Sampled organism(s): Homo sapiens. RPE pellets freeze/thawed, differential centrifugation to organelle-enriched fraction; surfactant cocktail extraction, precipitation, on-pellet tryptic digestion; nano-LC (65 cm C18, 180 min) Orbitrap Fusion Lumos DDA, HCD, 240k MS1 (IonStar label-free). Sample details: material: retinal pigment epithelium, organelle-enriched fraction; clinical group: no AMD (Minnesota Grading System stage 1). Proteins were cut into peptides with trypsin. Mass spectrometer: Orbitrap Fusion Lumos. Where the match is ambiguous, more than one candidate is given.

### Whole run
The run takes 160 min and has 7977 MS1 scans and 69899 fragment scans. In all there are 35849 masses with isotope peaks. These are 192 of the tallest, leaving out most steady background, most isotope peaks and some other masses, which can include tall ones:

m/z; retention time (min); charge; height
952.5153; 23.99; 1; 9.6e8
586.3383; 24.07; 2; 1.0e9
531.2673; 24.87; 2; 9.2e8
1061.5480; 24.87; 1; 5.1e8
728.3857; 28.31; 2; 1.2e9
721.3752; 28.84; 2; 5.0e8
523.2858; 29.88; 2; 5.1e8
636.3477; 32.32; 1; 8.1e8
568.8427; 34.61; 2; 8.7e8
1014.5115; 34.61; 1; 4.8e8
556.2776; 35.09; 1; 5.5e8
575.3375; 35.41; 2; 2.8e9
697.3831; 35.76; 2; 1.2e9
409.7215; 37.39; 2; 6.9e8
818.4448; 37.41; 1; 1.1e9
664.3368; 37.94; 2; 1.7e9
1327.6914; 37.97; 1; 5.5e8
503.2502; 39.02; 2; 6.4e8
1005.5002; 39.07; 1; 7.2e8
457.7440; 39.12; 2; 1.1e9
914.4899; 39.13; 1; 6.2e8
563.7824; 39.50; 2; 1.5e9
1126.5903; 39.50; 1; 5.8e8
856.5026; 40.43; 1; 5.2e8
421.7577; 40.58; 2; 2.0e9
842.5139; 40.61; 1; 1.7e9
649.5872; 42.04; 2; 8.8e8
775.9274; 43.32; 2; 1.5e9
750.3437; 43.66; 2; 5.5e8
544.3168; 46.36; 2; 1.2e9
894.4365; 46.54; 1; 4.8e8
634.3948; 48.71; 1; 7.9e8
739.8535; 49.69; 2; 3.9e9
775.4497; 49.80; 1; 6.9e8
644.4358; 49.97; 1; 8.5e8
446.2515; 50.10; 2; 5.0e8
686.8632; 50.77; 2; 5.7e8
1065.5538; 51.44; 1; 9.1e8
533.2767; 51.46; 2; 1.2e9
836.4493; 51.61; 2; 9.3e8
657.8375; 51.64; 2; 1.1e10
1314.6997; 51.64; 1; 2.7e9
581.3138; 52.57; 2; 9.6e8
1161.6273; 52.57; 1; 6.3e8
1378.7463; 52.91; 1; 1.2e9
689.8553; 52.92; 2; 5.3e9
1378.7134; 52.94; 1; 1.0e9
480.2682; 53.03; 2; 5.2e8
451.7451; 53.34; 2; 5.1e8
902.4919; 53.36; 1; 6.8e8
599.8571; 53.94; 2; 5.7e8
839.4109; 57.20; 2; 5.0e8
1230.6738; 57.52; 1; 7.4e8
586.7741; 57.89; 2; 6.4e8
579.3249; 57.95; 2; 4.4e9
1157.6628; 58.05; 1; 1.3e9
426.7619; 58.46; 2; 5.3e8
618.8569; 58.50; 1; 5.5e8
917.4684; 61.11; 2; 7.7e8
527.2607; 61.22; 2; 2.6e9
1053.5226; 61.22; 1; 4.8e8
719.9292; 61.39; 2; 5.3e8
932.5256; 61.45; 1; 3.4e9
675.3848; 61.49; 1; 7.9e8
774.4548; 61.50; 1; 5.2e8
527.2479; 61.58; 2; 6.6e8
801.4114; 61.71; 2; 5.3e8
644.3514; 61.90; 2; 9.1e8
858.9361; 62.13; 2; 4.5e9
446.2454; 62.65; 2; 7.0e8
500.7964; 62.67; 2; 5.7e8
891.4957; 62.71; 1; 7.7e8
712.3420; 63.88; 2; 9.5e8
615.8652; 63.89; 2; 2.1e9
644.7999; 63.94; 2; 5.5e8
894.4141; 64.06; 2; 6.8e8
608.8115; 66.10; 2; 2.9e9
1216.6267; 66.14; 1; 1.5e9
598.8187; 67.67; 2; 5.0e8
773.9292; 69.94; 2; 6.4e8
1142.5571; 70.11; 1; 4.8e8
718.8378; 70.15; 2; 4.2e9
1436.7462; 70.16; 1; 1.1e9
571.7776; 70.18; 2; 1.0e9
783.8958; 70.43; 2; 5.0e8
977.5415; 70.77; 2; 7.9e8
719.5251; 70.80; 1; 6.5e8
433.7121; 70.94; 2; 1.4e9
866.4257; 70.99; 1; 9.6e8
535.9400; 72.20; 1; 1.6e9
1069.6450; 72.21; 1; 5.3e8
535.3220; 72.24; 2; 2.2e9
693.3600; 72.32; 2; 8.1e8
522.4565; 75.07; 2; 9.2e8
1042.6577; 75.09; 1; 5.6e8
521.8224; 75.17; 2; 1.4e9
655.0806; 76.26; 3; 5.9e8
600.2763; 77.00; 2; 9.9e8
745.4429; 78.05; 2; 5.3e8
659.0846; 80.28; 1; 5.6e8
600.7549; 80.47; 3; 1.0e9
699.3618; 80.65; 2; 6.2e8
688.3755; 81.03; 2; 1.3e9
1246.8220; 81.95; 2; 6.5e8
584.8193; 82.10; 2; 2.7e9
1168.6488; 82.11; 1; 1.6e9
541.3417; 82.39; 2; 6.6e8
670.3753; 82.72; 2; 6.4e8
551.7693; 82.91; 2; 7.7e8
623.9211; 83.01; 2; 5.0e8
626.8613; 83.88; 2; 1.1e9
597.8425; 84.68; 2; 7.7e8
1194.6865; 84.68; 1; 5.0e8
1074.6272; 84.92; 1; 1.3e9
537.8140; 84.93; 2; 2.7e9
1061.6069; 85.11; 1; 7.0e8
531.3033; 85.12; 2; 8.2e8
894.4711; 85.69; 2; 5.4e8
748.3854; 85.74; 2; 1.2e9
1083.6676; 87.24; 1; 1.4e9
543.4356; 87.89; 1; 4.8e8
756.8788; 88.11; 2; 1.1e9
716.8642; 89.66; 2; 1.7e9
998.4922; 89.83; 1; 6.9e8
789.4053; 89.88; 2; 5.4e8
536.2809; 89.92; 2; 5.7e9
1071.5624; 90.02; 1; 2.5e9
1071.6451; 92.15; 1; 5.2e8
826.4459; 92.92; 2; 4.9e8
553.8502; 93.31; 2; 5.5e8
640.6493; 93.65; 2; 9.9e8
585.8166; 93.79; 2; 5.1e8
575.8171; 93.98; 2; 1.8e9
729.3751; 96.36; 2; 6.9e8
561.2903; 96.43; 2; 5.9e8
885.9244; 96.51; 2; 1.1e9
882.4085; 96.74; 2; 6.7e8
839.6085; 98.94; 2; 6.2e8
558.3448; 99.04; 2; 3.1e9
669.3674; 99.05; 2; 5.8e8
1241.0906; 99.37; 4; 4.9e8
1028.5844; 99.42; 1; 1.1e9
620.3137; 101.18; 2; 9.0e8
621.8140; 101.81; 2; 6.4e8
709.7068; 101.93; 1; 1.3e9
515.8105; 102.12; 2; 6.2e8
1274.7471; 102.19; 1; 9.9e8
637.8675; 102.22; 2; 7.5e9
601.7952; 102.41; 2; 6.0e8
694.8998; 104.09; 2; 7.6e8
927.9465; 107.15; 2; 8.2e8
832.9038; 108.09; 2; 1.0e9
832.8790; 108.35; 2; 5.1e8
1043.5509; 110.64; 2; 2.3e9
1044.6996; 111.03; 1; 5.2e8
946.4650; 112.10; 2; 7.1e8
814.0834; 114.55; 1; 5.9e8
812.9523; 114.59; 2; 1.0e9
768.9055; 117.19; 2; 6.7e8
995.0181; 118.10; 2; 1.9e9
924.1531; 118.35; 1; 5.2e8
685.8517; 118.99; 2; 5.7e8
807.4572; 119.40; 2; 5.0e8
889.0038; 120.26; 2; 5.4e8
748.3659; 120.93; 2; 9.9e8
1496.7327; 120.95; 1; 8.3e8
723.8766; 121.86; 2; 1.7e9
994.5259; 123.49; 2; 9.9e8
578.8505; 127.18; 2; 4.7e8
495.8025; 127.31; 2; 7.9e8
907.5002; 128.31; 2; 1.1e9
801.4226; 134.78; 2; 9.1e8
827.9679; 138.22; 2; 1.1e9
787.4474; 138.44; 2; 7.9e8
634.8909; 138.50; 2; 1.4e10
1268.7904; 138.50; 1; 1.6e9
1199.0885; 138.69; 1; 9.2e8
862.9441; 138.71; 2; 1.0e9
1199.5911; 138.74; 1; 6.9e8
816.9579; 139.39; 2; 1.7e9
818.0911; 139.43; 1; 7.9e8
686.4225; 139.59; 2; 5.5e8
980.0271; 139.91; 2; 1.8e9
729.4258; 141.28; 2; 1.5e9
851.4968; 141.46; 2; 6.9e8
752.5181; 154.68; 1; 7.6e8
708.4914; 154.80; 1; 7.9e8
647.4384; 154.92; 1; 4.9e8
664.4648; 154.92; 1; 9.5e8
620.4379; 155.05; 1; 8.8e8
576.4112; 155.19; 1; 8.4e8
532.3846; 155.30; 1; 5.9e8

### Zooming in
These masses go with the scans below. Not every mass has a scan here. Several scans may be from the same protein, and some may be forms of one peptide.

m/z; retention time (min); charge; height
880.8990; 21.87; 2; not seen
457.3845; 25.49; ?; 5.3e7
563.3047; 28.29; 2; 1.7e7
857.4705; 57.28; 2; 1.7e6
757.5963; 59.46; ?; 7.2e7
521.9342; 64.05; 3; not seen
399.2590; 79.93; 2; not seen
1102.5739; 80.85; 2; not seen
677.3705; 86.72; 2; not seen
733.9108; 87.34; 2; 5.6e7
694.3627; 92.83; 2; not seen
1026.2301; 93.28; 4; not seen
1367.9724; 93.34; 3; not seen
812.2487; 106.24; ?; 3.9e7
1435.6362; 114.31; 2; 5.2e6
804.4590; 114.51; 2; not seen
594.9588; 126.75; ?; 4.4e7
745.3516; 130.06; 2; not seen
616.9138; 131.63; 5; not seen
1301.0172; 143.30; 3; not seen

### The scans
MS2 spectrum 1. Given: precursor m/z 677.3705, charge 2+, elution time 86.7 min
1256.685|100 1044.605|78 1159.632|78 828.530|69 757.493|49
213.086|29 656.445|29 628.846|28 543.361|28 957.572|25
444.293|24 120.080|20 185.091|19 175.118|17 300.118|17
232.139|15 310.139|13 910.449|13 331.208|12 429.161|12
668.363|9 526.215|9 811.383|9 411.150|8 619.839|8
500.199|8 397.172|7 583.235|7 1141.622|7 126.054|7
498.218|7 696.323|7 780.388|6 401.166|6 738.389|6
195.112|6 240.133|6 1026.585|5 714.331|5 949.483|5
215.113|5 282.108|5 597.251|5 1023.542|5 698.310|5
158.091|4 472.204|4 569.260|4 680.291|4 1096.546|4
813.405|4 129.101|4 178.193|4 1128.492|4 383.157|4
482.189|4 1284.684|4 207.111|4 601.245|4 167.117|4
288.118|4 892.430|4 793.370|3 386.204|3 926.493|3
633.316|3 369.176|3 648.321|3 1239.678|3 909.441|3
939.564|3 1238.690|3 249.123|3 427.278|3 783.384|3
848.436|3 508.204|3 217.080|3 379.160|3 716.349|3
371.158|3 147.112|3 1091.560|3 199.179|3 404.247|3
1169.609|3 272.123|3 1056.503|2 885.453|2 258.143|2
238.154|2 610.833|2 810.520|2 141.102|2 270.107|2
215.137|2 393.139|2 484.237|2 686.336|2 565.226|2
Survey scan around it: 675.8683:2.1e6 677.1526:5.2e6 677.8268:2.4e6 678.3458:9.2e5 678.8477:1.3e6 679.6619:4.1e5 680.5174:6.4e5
Peak labels:
* 175.118 = y1
* 232.139 = y2
* 331.208 = y3
* 444.293 = y4
* 543.361 = y5
* 656.445 = y6
* 757.493 = y7
* 828.530 = y8
* 957.572 = y9
* 1044.605 = y10
* 1159.632 = y11
* 1256.685 = y12
* 628.846 = y12 2+
* 195.112 = b2
* 310.139 = b3
* 397.172 = b4
* 526.215 = b5
* 597.251 = b6
* 811.383 = b8
* 910.449 = b9
* 1023.542 = b10
* 158.091 = y1-NH3
* 215.113 = y2-NH3
* 810.520 = y8-H2O
* 939.564 = y9-H2O
* 1026.585 = y10-H2O
* 1141.622 = y11-H2O
* 619.839 = y12-H2O 2+
* 379.160 = b4-H2O
* 508.204 = b5-H2O
* 680.291 = b7-H2O
* 793.370 = b8-H2O
* 167.117 = a2
* 369.176 = a4
* 498.218 = a5
* 569.260 = a6
* 783.384 = a8
* 668.363 = precursor-H2O 2+
* 185.091 = int. PD-CO
* 213.086 = int. PD
* 215.137 = int. TL
* 217.080 = int. SE
* 270.107 = int. SEA-H2O
* 282.108 = int. PDS-H2O
* 288.118 = int. SEA
* 300.118 = int. PDS
* 429.161 = int. PDSE
* 500.199 = int. PDSEA
* 601.245 = int. PDSEAT
Candidates, best first:
* PPDSEATLVLVGR (0.99)

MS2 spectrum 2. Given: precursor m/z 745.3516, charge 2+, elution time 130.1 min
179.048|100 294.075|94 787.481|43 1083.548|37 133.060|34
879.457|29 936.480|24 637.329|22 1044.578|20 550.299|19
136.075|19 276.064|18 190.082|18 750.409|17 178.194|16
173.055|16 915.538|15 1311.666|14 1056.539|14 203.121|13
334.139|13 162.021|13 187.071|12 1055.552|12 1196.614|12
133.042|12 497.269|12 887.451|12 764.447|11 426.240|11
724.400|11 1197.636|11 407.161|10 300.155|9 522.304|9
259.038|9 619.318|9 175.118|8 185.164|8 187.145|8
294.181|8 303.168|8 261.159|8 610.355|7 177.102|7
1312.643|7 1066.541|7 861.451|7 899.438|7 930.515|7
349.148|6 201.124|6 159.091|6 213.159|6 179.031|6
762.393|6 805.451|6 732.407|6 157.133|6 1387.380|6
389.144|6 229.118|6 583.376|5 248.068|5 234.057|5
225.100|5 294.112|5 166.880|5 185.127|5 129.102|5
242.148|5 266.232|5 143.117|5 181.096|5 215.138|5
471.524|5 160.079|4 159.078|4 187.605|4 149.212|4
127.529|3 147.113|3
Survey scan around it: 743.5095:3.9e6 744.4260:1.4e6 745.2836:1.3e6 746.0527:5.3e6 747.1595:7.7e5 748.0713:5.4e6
Peak labels:
* 179.048 = y1
* 294.075 = y2
* 407.161 = y3
* 187.071 = b2
* 300.155 = b3
* 550.299 = b5
* 637.329 = b6
* 750.409 = b7
* 879.457 = b8
* 936.480 = b9
* 1083.548 = b10
* 1311.666 = b12
* 276.064 = y2-H2O
* 389.144 = y3-H2O
* 619.318 = b6-H2O
* 732.407 = b7-H2O
* 861.451 = b8-H2O
* 159.078 = a2
* 522.304 = a5
* 1055.552 = a10
* 201.124 = int. SL
* 225.100 = int. HS
* 229.118 = int. LD
* 261.159 = int. FL
* 334.139 = int. EGF
* 133.042 = immonium C(cam)
Candidates, best first:
* GELLHSLEGFLDC(+57.02) (0.99)

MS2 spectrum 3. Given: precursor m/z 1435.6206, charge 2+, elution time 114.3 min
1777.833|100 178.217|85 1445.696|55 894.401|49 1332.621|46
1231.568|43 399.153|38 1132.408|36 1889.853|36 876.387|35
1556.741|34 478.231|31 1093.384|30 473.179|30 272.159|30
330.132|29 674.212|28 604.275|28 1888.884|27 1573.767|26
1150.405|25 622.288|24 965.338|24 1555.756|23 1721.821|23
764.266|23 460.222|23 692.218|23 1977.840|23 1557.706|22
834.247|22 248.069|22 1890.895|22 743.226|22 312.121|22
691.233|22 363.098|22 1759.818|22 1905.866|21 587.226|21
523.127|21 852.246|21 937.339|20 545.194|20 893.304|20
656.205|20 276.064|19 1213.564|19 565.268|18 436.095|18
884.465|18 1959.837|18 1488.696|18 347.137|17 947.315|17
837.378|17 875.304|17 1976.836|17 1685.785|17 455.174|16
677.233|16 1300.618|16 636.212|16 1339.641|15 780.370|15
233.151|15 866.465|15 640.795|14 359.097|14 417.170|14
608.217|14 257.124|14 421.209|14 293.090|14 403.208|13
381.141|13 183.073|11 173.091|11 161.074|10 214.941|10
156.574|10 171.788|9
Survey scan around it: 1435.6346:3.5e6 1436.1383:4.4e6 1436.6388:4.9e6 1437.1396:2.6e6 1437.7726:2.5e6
Peak labels:
* 233.151 = y2
* 421.209 = y4
* 478.231 = y5
* 565.268 = y6
* 622.288 = y7
* 780.370 = y9
* 837.378 = y10
* 894.401 = y11
* 1231.568 = y14
* 1332.621 = y15
* 1445.696 = y16
* 1573.767 = y17
* 1777.833 = y19
* 330.132 = b3
* 417.170 = b4
* 692.218 = b6
* 852.246 = b7
* 965.338 = b8
* 1093.384 = b9
* 1150.405 = b10
* 1976.836 = b17
* 272.159 = y3-H2O
* 403.208 = y4-H2O
* 460.222 = y5-H2O
* 604.275 = y7-H2O
* 876.387 = y11-H2O
* 1213.564 = y14-H2O
* 1555.756 = y17-H2O
* 1556.741 = y17-NH3
* 1759.818 = y19-H2O
* 1888.884 = y20-NH3
* 183.073 = b2-H2O
* 312.121 = b3-H2O
* 399.153 = b4-H2O
* 674.212 = b6-H2O
* 834.247 = b7-H2O
* 947.315 = b8-H2O
* 1132.408 = b10-H2O
* 1959.837 = b17-NH3
* 173.091 = a2
* 937.339 = a8
* 248.069 = int. SC(+57.02)
* 276.064 = int. C(+57.02)D
* 347.137 = int. GMGT
* 363.098 = int. SC(+57.02)D
* 436.095 = int. C(+57.02)DC(+57.02)
* 523.127 = int. SC(+57.02)DC(+57.02)
* 1977.840 = b17 isotope
Candidates, best first:
* EAESC(+57.02)DC(+57.02)LQGFQLTHSLGGGTGSGMGTL (0.99)

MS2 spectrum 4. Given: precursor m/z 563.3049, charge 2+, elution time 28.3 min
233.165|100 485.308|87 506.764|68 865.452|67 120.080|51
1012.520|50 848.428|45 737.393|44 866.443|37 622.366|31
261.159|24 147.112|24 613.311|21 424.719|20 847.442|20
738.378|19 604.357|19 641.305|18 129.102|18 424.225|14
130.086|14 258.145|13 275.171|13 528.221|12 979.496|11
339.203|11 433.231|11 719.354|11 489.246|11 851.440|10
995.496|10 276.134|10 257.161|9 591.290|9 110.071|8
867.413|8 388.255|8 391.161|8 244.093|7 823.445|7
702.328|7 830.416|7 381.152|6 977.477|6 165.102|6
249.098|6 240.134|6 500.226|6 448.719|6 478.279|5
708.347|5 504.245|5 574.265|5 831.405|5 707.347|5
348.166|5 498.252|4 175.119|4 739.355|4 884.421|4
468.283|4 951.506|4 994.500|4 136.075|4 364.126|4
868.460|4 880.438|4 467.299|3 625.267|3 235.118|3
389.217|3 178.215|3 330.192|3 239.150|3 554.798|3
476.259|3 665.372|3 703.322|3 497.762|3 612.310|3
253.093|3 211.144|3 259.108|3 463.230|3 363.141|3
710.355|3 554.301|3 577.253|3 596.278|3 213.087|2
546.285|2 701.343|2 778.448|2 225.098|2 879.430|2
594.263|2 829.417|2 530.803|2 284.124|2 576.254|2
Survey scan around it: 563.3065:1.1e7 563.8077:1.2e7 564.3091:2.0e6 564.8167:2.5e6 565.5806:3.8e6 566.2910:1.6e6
Peak labels:
* 147.112 = y1
* 275.171 = y2
* 388.255 = y3
* 485.308 = y4
* 622.366 = y5
* 737.393 = y6
* 865.452 = y7
* 433.231 = y7 2+
* 1012.520 = y8
* 506.764 = y8 2+
* 261.159 = b2
* 389.217 = b3
* 504.245 = b4
* 641.305 = b5
* 851.440 = b7
* 979.496 = b8
* 129.102 = y1-H2O
* 130.086 = y1-NH3
* 257.161 = y2-H2O
* 258.145 = y2-NH3
* 467.299 = y4-H2O
* 468.283 = y4-NH3
* 847.442 = y7-H2O
* 848.428 = y7-NH3
* 424.225 = y7-H2O 2+
* 424.719 = y7-NH3 2+
* 995.496 = y8-NH3
* 497.762 = y8-H2O 2+
* 498.252 = y8-NH3 2+
* 233.165 = a2
* 613.311 = a5
* 823.445 = a7
* 951.506 = a8
* 554.301 = precursor-H2O 2+
* 554.798 = precursor-NH3 2+
* 211.144 = int. PL
* 225.098 = int. DH-CO
* 235.118 = int. HP
* 244.093 = int. QD
* 253.093 = int. DH
* 276.134 = int. FQ
* 339.203 = int. PLQ
* 381.152 = int. QDH
* 391.161 = int. FQD
* 463.230 = int. DHPL
* 476.259 = int. HPLQ
* 528.221 = int. FQDH
* 110.071 = immonium H
* 120.080 = immonium F
Candidates, best first:
* IFQDHPLQK (0.99)

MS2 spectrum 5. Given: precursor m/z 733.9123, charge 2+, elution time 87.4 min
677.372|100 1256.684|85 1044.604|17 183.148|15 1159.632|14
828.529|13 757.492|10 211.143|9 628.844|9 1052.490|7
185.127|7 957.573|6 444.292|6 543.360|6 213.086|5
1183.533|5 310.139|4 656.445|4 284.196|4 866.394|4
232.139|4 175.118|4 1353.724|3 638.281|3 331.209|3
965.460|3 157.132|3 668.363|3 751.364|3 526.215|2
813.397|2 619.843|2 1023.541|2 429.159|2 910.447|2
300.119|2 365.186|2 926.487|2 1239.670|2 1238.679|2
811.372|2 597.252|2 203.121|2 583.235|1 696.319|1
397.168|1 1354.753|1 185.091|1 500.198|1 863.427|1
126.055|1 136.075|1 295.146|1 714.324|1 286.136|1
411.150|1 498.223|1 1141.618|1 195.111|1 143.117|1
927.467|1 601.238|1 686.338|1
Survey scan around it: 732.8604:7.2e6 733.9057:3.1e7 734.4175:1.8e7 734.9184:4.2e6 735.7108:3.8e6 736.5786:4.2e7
Compared with scan 1, this peptide measures about 113.08 Da heavier. Recurring here: scan 1's y6, y7, y8, y9, y10, y11, y12 and y12 2+. Moved by the same mass: that scan's b9 to 1023.541 (b10 here).
Peak labels:
* 175.118 = y1
* 232.139 = y2
* 331.209 = y3
* 444.292 = y4
* 543.360 = y5
* 656.445 = y6
* 757.492 = y7
* 828.529 = y8
* 957.573 = y9
* 1044.604 = y10
* 1159.632 = y11
* 1256.684 = y12
* 628.844 = y12 2+
* 1353.724 = y13
* 677.372 = y13 2+
* 211.143 = b2
* 1023.541 = b10
* 1141.618 = y11-H2O
* 1238.679 = y12-H2O
* 619.843 = y12-H2O 2+
* 668.363 = y13-H2O 2+
* 183.148 = a2
* 185.091 = int. PD-CO
* 195.111 = int. PP
* 213.086 = int. PD
* 300.119 = int. PDS
* 310.139 = int. PPD
* 397.168 = int. PPDS
* 429.159 = int. PDSE
* 500.198 = int. PDSEA
* 526.215 = int. PPDSE
* 597.252 = int. PPDSEA
Candidates, best first:
* IPPDSEATLVLVGR (0.99)

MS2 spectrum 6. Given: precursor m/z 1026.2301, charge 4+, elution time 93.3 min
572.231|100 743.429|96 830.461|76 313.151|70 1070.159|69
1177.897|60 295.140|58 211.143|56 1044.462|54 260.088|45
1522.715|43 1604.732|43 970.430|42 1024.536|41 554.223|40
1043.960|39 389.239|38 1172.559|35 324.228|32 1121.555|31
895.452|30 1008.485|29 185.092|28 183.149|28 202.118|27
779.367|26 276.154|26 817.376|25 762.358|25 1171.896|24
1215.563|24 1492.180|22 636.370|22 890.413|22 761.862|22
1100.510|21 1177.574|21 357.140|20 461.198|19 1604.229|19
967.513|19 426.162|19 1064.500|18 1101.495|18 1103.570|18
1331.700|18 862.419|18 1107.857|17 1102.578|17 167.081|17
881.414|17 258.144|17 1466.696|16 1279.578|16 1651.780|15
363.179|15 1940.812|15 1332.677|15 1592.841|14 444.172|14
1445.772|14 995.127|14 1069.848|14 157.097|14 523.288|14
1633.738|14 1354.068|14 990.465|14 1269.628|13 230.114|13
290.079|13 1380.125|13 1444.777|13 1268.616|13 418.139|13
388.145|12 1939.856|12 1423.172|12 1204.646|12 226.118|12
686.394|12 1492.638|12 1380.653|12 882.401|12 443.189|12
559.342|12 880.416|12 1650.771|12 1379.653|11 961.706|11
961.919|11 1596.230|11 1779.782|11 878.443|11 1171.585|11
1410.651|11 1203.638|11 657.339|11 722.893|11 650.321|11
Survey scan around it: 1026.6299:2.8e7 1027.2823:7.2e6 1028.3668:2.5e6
Peak labels:
* 276.154 = y2
* 389.239 = y3
* 559.342 = y5
* 743.429 = y7
* 830.461 = y8
* 967.513 = y9
* 1024.536 = y10
* 1522.715 = y16
* 761.862 = y16 2+
* 1650.771 = y17
* 890.413 = y18 2+
* 1939.856 = y19
* 970.430 = y19 2+
* 1043.960 = y20 2+
* 1100.510 = y21 2+
* 1279.578 = y24 2+
* 1379.653 = y26 2+
* 1423.172 = y27 2+
* 1604.229 = y30 2+
* 1177.574 = y33 3+
* 260.088 = b3
* 357.140 = b4
* 444.172 = b5
* 572.231 = b6
* 895.452 = b9
* 258.144 = y2-H2O
* 1633.738 = y17-NH3
* 817.376 = y17-NH3 2+
* 881.414 = y18-H2O 2+
* 961.919 = y19-NH3 2+
* 1651.780 = y31-H2O 2+
* 426.162 = b5-H2O
* 554.223 = b6-H2O
* 157.097 = int. PS-CO
* 167.081 = int. PS-H2O
* 183.149 = int. PL-CO
* 185.092 = int. PS
* 202.118 = int. TQ-CO
* 211.143 = int. PL
* 226.118 = int. QP
* 230.114 = int. TQ
* 290.079 = int. C(+57.02)E
* 295.140 = int. PSQ-H2O
* 313.151 = int. PSQ
* 324.228 = int. PLL
* 363.179 = int. PQH
* 418.139 = int. C(+57.02)EQ
* 523.288 = int. PSQPL
* 636.370 = int. PSQPLL
* 650.321 = int. PQHSSL
* 686.394 = int. PLLPQH
* 762.358 = y16 2+ isotope
* 1044.462 = y20 2+ isotope
* 1604.732 = y30 2+ isotope
Candidates, best first:
* SGDPSQPLLPQHSSLETQLFC(+57.02)EQGD(-18.01)GGTEGHSPSGILEK (0.50)
* SGDPSQPLLPQHSSLETQLFC(+57.02)EQGDGGT(-18.01)EGHSPSGILEK (0.20)
* SGDPSQPLLPQHSSLETQLFC(+57.02)EQGDGGTE(-18.01)GHSPSGILEK (0.10)
* something unlisted (0.20)
The doubt is over which residue is modified.

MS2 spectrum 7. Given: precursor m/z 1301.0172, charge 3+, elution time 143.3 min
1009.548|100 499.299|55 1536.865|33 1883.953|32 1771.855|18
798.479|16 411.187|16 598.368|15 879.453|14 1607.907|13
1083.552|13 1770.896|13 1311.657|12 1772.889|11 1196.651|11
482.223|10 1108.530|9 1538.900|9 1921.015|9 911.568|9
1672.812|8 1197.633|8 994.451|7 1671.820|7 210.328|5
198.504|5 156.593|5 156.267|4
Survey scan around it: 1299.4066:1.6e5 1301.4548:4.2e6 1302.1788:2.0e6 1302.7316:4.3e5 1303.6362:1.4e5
Against scan 2, this peptide measures about 2411.34 Da heavier. The peaks in common include that scan's b8, b10 and b12.
Peak labels:
* 499.299 = y4
* 598.368 = y5
* 798.479 = y7
* 911.568 = y8
* 1536.865 = y14
* 1607.907 = y15
* 1921.015 = y18
* 1009.548 = y19 2+
* 879.453 = b8
* 1083.552 = b10
* 1196.651 = b11
* 1311.657 = b12
* 1671.820 = b15
* 1770.896 = b16
* 1883.953 = b17
* 411.187 = int. PPTD
* 482.223 = int. PPTDA
* 1672.812 = b15 isotope
Candidates, best first:
* GELLHSLEGFLDC(+57.02)SLVLPPTDAPSEQALLSLVPVQR (0.90)

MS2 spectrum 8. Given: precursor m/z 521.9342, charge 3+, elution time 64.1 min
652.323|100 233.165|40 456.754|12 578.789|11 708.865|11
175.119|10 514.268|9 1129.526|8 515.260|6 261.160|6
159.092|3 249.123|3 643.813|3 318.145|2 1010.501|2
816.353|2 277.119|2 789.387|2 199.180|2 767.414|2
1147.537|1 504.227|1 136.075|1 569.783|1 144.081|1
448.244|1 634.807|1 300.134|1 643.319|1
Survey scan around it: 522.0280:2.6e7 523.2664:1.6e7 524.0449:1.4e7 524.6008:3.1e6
Peak labels:
* 175.119 = y1
* 515.260 = y4
* 456.754 = y7 2+
* 514.268 = y8 2+
* 578.789 = y9 2+
* 652.323 = y10 2+
* 708.865 = y11 2+
* 261.160 = b2
* 767.414 = y6-NH3
* 448.244 = y7-NH3 2+
* 1010.501 = y8-NH3
* 569.783 = y9-H2O 2+
* 643.319 = y10-H2O 2+
* 643.813 = y10-NH3 2+
* 233.165 = a2
* 249.123 = int. FE-CO
* 277.119 = int. FE
Candidates, best first:
* FIFEDQIRPQDR (0.99)

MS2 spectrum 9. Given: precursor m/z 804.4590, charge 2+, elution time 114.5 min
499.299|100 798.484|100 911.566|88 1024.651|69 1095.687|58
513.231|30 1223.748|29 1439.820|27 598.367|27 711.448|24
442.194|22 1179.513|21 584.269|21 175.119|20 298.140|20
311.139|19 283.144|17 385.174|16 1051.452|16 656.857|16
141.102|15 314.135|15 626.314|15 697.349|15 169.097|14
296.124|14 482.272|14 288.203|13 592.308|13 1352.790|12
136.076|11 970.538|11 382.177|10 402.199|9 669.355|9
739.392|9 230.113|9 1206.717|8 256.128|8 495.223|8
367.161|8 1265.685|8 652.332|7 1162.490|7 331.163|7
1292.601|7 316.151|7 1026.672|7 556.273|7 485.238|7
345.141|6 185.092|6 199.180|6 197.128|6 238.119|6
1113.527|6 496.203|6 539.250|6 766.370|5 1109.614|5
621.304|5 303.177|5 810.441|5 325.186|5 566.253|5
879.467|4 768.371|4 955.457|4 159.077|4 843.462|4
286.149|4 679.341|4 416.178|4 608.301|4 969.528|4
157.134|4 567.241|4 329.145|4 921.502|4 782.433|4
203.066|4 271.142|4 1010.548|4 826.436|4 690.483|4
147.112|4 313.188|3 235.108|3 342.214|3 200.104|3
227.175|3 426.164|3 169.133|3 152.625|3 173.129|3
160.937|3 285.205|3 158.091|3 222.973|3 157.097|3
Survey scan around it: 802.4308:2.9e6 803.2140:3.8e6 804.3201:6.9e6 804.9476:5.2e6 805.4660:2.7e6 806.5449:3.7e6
Against scan 7, this peptide measures about 2293.13 Da lighter. Recurring here: that scan's y4, y5, y7 and y8.
Peak labels:
* 175.119 = y1
* 303.177 = y2
* 499.299 = y4
* 598.367 = y5
* 711.448 = y6
* 798.484 = y7
* 911.566 = y8
* 1024.651 = y9
* 1095.687 = y10
* 1223.748 = y11
* 1352.790 = y12
* 1439.820 = y13
* 169.097 = b2
* 256.128 = b3
* 385.174 = b4
* 513.231 = b5
* 584.269 = b6
* 697.349 = b7
* 810.441 = b8
* 1010.548 = b10
* 1109.614 = b11
* 158.091 = y1-NH3
* 286.149 = y2-NH3
* 482.272 = y4-NH3
* 1206.717 = y11-NH3
* 238.119 = b3-H2O
* 367.161 = b4-H2O
* 495.223 = b5-H2O
* 496.203 = b5-NH3
* 566.253 = b6-H2O
* 567.241 = b6-NH3
* 679.341 = b7-H2O
* 879.467 = b9-H2O
* 141.102 = a2
* 485.238 = a5
* 556.273 = a6
* 669.355 = a7
* 157.097 = int. PS-CO
* 169.133 = int. VP-CO
* 185.092 = int. PS
* 197.128 = int. VP
* 199.180 = int. LL-CO
* 200.104 = int. QA
* 227.175 = int. LL
* 296.124 = int. PSE-H2O
* 313.188 = int. QAL
* 314.135 = int. PSE
* 325.186 = int. PVQ
* 329.145 = int. EQA
* 345.141 = int. SEQ
* 416.178 = int. SEQA
* 442.194 = int. PSEQ
* 626.314 = int. PSEQAL
Candidates, best first:
* APSEQALLSLVPVQR (0.99)

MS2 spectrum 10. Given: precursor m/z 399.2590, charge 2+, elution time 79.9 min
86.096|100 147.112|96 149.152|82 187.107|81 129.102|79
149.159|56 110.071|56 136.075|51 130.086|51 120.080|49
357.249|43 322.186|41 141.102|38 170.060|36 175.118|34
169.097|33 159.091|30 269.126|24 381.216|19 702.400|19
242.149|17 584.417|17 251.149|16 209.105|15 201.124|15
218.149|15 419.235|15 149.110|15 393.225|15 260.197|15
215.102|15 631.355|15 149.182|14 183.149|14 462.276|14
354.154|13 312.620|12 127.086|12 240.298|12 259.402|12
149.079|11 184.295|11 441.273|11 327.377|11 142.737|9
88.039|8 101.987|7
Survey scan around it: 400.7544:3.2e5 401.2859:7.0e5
Peak labels:
* 147.112 = y1
* 260.197 = y2
* 357.249 = y3
* 215.102 = b2
* 441.273 = b4
* 129.102 = y1-H2O
* 130.086 = y1-NH3
* 88.039 = a1
* 187.107 = a2
* 86.096 = immonium L/I
Candidates, best first:
* DVLLPLK (0.90)

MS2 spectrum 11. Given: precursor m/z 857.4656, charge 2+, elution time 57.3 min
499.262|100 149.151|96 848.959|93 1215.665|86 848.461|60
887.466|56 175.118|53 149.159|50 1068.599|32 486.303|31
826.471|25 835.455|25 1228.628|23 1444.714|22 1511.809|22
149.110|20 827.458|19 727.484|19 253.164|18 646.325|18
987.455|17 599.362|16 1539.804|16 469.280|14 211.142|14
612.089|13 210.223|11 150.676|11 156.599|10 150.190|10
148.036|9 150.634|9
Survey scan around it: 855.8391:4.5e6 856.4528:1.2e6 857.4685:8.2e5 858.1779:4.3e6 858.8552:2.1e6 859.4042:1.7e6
Peak labels:
* 175.118 = y1
* 486.303 = y4
* 727.484 = y6
* 1068.599 = y9
* 1215.665 = y10
* 499.262 = b4
* 646.325 = b5
* 987.455 = b8
* 1228.628 = b10
* 1539.804 = b13
* 469.280 = y4-NH3
* 253.164 = b2-NH3
* 1511.809 = a13
* 848.461 = precursor-H2O 2+
* 848.959 = precursor-NH3 2+
* 211.142 = int. IP
Candidates, best first:
* LRNDFPDEKIPTLR (0.90)

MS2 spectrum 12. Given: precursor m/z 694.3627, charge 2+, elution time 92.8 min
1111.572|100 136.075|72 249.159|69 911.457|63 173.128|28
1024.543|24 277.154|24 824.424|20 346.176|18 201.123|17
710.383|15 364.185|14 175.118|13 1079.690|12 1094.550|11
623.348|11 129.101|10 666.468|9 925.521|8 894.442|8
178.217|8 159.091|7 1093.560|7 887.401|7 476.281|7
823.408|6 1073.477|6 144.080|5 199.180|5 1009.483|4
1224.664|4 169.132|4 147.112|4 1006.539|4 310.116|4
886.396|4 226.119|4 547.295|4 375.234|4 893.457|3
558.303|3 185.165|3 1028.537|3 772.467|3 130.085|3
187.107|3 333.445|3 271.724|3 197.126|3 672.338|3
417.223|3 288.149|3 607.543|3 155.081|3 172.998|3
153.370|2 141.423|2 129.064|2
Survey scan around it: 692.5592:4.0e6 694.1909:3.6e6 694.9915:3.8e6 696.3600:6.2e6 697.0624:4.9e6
Peak labels:
* 175.118 = y1
* 375.234 = y3
* 476.281 = y4
* 623.348 = y5
* 710.383 = y6
* 824.424 = y7
* 911.457 = y8
* 1024.543 = y9
* 1111.572 = y10
* 1224.664 = y11
* 277.154 = b2
* 364.185 = b3
* 1093.560 = y10-H2O
* 1094.550 = y10-NH3
* 346.176 = b3-H2O
* 894.442 = b8-H2O
* 249.159 = a2
* 173.128 = int. LS-CO
* 201.123 = int. LS
* 136.075 = immonium Y
Candidates, best first:
* YLSLSNSFTSLR (0.99)

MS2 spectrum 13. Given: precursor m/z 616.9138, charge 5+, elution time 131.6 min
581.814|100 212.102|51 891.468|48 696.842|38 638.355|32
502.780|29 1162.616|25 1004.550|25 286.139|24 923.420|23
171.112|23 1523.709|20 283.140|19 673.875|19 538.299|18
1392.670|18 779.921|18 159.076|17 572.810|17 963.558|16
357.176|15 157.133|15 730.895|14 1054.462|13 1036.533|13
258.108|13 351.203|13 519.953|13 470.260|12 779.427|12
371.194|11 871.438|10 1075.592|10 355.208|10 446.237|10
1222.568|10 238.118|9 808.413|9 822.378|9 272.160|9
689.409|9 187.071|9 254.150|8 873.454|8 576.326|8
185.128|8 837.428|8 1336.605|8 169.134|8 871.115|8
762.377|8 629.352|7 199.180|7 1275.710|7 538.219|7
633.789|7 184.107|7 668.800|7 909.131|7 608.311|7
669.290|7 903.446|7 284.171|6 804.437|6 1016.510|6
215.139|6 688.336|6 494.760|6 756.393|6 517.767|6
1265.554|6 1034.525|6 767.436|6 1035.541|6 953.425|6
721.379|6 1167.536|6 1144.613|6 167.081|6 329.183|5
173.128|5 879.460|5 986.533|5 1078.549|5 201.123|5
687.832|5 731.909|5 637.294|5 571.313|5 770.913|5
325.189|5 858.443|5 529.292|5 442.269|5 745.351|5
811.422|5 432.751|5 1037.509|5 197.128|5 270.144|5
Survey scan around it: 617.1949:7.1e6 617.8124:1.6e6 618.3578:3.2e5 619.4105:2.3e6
Peak labels: -
Candidates, best first: not identified

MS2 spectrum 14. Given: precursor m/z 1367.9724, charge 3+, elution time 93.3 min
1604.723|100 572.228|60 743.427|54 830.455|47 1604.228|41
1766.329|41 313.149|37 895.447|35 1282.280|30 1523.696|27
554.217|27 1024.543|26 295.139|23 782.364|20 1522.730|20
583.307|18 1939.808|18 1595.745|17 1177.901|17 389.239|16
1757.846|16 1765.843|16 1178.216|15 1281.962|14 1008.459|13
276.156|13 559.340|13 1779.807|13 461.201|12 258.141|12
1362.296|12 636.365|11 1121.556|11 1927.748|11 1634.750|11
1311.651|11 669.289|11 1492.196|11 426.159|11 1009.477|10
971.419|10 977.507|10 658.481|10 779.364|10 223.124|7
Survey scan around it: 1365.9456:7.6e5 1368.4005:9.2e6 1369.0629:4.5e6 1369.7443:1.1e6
Peak labels:
* 276.156 = y2
* 389.239 = y3
* 559.340 = y5
* 743.427 = y7
* 830.455 = y8
* 1024.543 = y10
* 1311.651 = y13
* 1779.807 = y18
* 1604.228 = y30 2+
* 1765.843 = y33 2+
* 572.228 = b6
* 669.289 = b7
* 782.364 = b8
* 895.447 = b9
* 258.141 = y2-H2O
* 426.159 = b5-H2O
* 554.217 = b6-H2O
* 1757.846 = b17-NH3
* 1362.296 = precursor-NH3 3+
* 295.139 = int. PSQ-H2O
* 313.149 = int. PSQ
* 636.365 = int. PSQPLL
* 1604.723 = y30 2+ isotope
* 1766.329 = y33 2+ isotope
Candidates, best first:
* SGDPSQPLLPQHSSLETQLFC(+57.02)EQGD(-18.01)GGTEGHSPSGILEK (0.25)
* something unlisted (0.75)

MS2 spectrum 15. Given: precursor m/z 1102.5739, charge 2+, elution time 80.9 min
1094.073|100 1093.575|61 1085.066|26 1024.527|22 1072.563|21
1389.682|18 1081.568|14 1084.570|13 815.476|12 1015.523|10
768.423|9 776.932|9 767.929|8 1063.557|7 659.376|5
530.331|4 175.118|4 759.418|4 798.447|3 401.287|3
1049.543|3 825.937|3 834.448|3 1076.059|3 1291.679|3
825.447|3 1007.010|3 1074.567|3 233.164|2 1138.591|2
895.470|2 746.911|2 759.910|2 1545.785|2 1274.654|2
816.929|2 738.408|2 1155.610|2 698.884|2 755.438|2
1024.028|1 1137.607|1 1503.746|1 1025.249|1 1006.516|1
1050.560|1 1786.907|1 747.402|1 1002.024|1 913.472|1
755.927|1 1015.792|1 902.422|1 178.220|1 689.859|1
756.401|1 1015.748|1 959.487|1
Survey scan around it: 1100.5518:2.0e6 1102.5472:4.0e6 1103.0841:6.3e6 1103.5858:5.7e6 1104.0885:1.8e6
Relative to scan 8, this peptide measures about 640.35 Da heavier. Recurring here: that scan's y1. Moved by the same mass, divided by the ion's charge: scan 8's y4 to 1155.610 (y9 here), y7 2+ to 776.932 (y12 2+ here), y8 2+ to 834.448 (y13 2+ here).
Peak labels:
* 175.118 = y1
* 401.287 = y3
* 530.331 = y4
* 659.376 = y5
* 815.476 = y6
* 1155.610 = y9
* 776.932 = y12 2+
* 834.448 = y13 2+
* 1049.543 = b8
* 1274.654 = b10
* 1389.682 = b11
* 1545.785 = b12
* 1015.523 = b16 2+
* 798.447 = y6-NH3
* 913.472 = y7-NH3
* 1137.607 = y9-H2O
* 1138.591 = y9-NH3
* 767.929 = y12-H2O 2+
* 768.423 = y12-NH3 2+
* 825.447 = y13-H2O 2+
* 825.937 = y13-NH3 2+
* 1006.516 = b16-H2O 2+
* 1007.010 = b16-NH3 2+
* 233.164 = a2
* 1093.575 = precursor-H2O 2+
* 1094.073 = precursor-NH3 2+
Candidates, best first:
* FIFEDQIRPQDREELLR (0.99)

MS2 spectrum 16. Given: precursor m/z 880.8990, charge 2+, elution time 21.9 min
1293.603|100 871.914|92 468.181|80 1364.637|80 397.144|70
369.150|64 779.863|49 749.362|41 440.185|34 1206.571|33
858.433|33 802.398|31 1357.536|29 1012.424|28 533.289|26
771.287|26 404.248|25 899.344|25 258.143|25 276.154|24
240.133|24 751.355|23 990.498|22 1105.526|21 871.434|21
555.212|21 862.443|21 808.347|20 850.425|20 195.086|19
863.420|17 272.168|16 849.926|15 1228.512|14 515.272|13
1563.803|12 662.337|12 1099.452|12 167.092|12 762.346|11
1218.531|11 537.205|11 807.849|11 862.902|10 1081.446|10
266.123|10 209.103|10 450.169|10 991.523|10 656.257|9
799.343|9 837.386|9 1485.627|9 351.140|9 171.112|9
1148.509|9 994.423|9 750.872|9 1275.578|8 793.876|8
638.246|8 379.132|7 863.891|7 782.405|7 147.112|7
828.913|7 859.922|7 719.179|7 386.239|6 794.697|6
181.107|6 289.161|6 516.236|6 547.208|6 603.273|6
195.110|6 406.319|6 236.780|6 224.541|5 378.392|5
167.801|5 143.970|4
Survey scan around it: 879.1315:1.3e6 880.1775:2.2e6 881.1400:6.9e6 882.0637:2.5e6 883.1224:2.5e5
Peak labels:
* 147.112 = y1
* 276.154 = y2
* 404.248 = y3
* 533.289 = y4
* 662.337 = y5
* 749.362 = y6
* 862.443 = y7
* 990.498 = y8
* 1105.526 = y9
* 1206.571 = y10
* 1293.603 = y11
* 1364.637 = y12
* 751.355 = y13 2+
* 779.863 = y14 2+
* 837.386 = y15 2+
* 397.144 = b4
* 468.181 = b5
* 555.212 = b6
* 656.257 = b7
* 771.287 = b8
* 899.344 = b9
* 450.169 = b9 2+
* 1012.424 = b10
* 1099.452 = b11
* 1228.512 = b12
* 1357.536 = b13
* 1485.627 = b14
* 807.849 = b15 2+
* 258.143 = y2-H2O
* 386.239 = y3-H2O
* 515.272 = y4-H2O
* 1275.578 = y11-H2O
* 379.132 = b4-H2O
* 537.205 = b6-H2O
* 638.246 = b7-H2O
* 994.423 = b10-H2O
* 1081.446 = b11-H2O
* 369.150 = a4
* 440.185 = a5
* 167.092 = int. GH-CO
* 181.107 = int. HA-CO
* 195.086 = int. GH
* 209.103 = int. HA
* 266.123 = int. GHA
* 808.347 = b15 2+ isotope
Candidates, best first:
* SN(+0.98)GHASTDQLSEEKEK (0.98)

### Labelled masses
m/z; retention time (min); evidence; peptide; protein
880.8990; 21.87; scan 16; SN(+0.98)GHASTDQLSEEKEK; RAB27A
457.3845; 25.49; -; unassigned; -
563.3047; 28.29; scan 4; IFQDHPLQK; SLC4A1
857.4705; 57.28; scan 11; LRNDFPDEKIPTLR; GDE1
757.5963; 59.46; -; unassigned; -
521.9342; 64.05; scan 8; FIFEDQIRPQDR; SLC4A1
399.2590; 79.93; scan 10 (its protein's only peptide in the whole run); DVLLPLK; UBE2J1 (rests on one peptide)
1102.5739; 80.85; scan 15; FIFEDQIRPQDREELLR; SLC4A1
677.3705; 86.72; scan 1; PPDSEATLVLVGR; SLC4A1
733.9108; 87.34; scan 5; IPPDSEATLVLVGR; SLC4A1
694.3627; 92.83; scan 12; YLSLSNSFTSLR; TLR3
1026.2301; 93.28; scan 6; SGDPSQPLLPQHSSLETQLFC(+57.02)EQGD(-18.01)GGTEGHSPSGILEK (site uncertain); SLC4A1
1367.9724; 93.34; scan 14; SGDPSQPLLPQHSSLETQLFC(+57.02)EQGD(-18.01)GGTEGHSPSGILEK (only a guess); SLC4A1, if the peptide is right
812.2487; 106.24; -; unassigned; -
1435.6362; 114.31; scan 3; EAESC(+57.02)DC(+57.02)LQGFQLTHSLGGGTGSGMGTL; TUBB4B (or a close relative)
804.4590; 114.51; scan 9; APSEQALLSLVPVQR; SLC4A1
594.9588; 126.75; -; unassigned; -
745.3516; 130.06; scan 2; GELLHSLEGFLDC(+57.02); SLC4A1
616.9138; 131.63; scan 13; unassigned; -
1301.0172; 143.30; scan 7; GELLHSLEGFLDC(+57.02)SLVLPPTDAPSEQALLSLVPVQR; SLC4A1

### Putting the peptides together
- Scans 1, 2, 4, 5, 6, 7, 8, 9 and 15: 9 peptides of Band 3 anion transport protein (SLC4A1, P02730). These scans cover residues 139-155, 181-233, 305-340 and 543-551 of its 911 residues. Scan 14 may belong here too.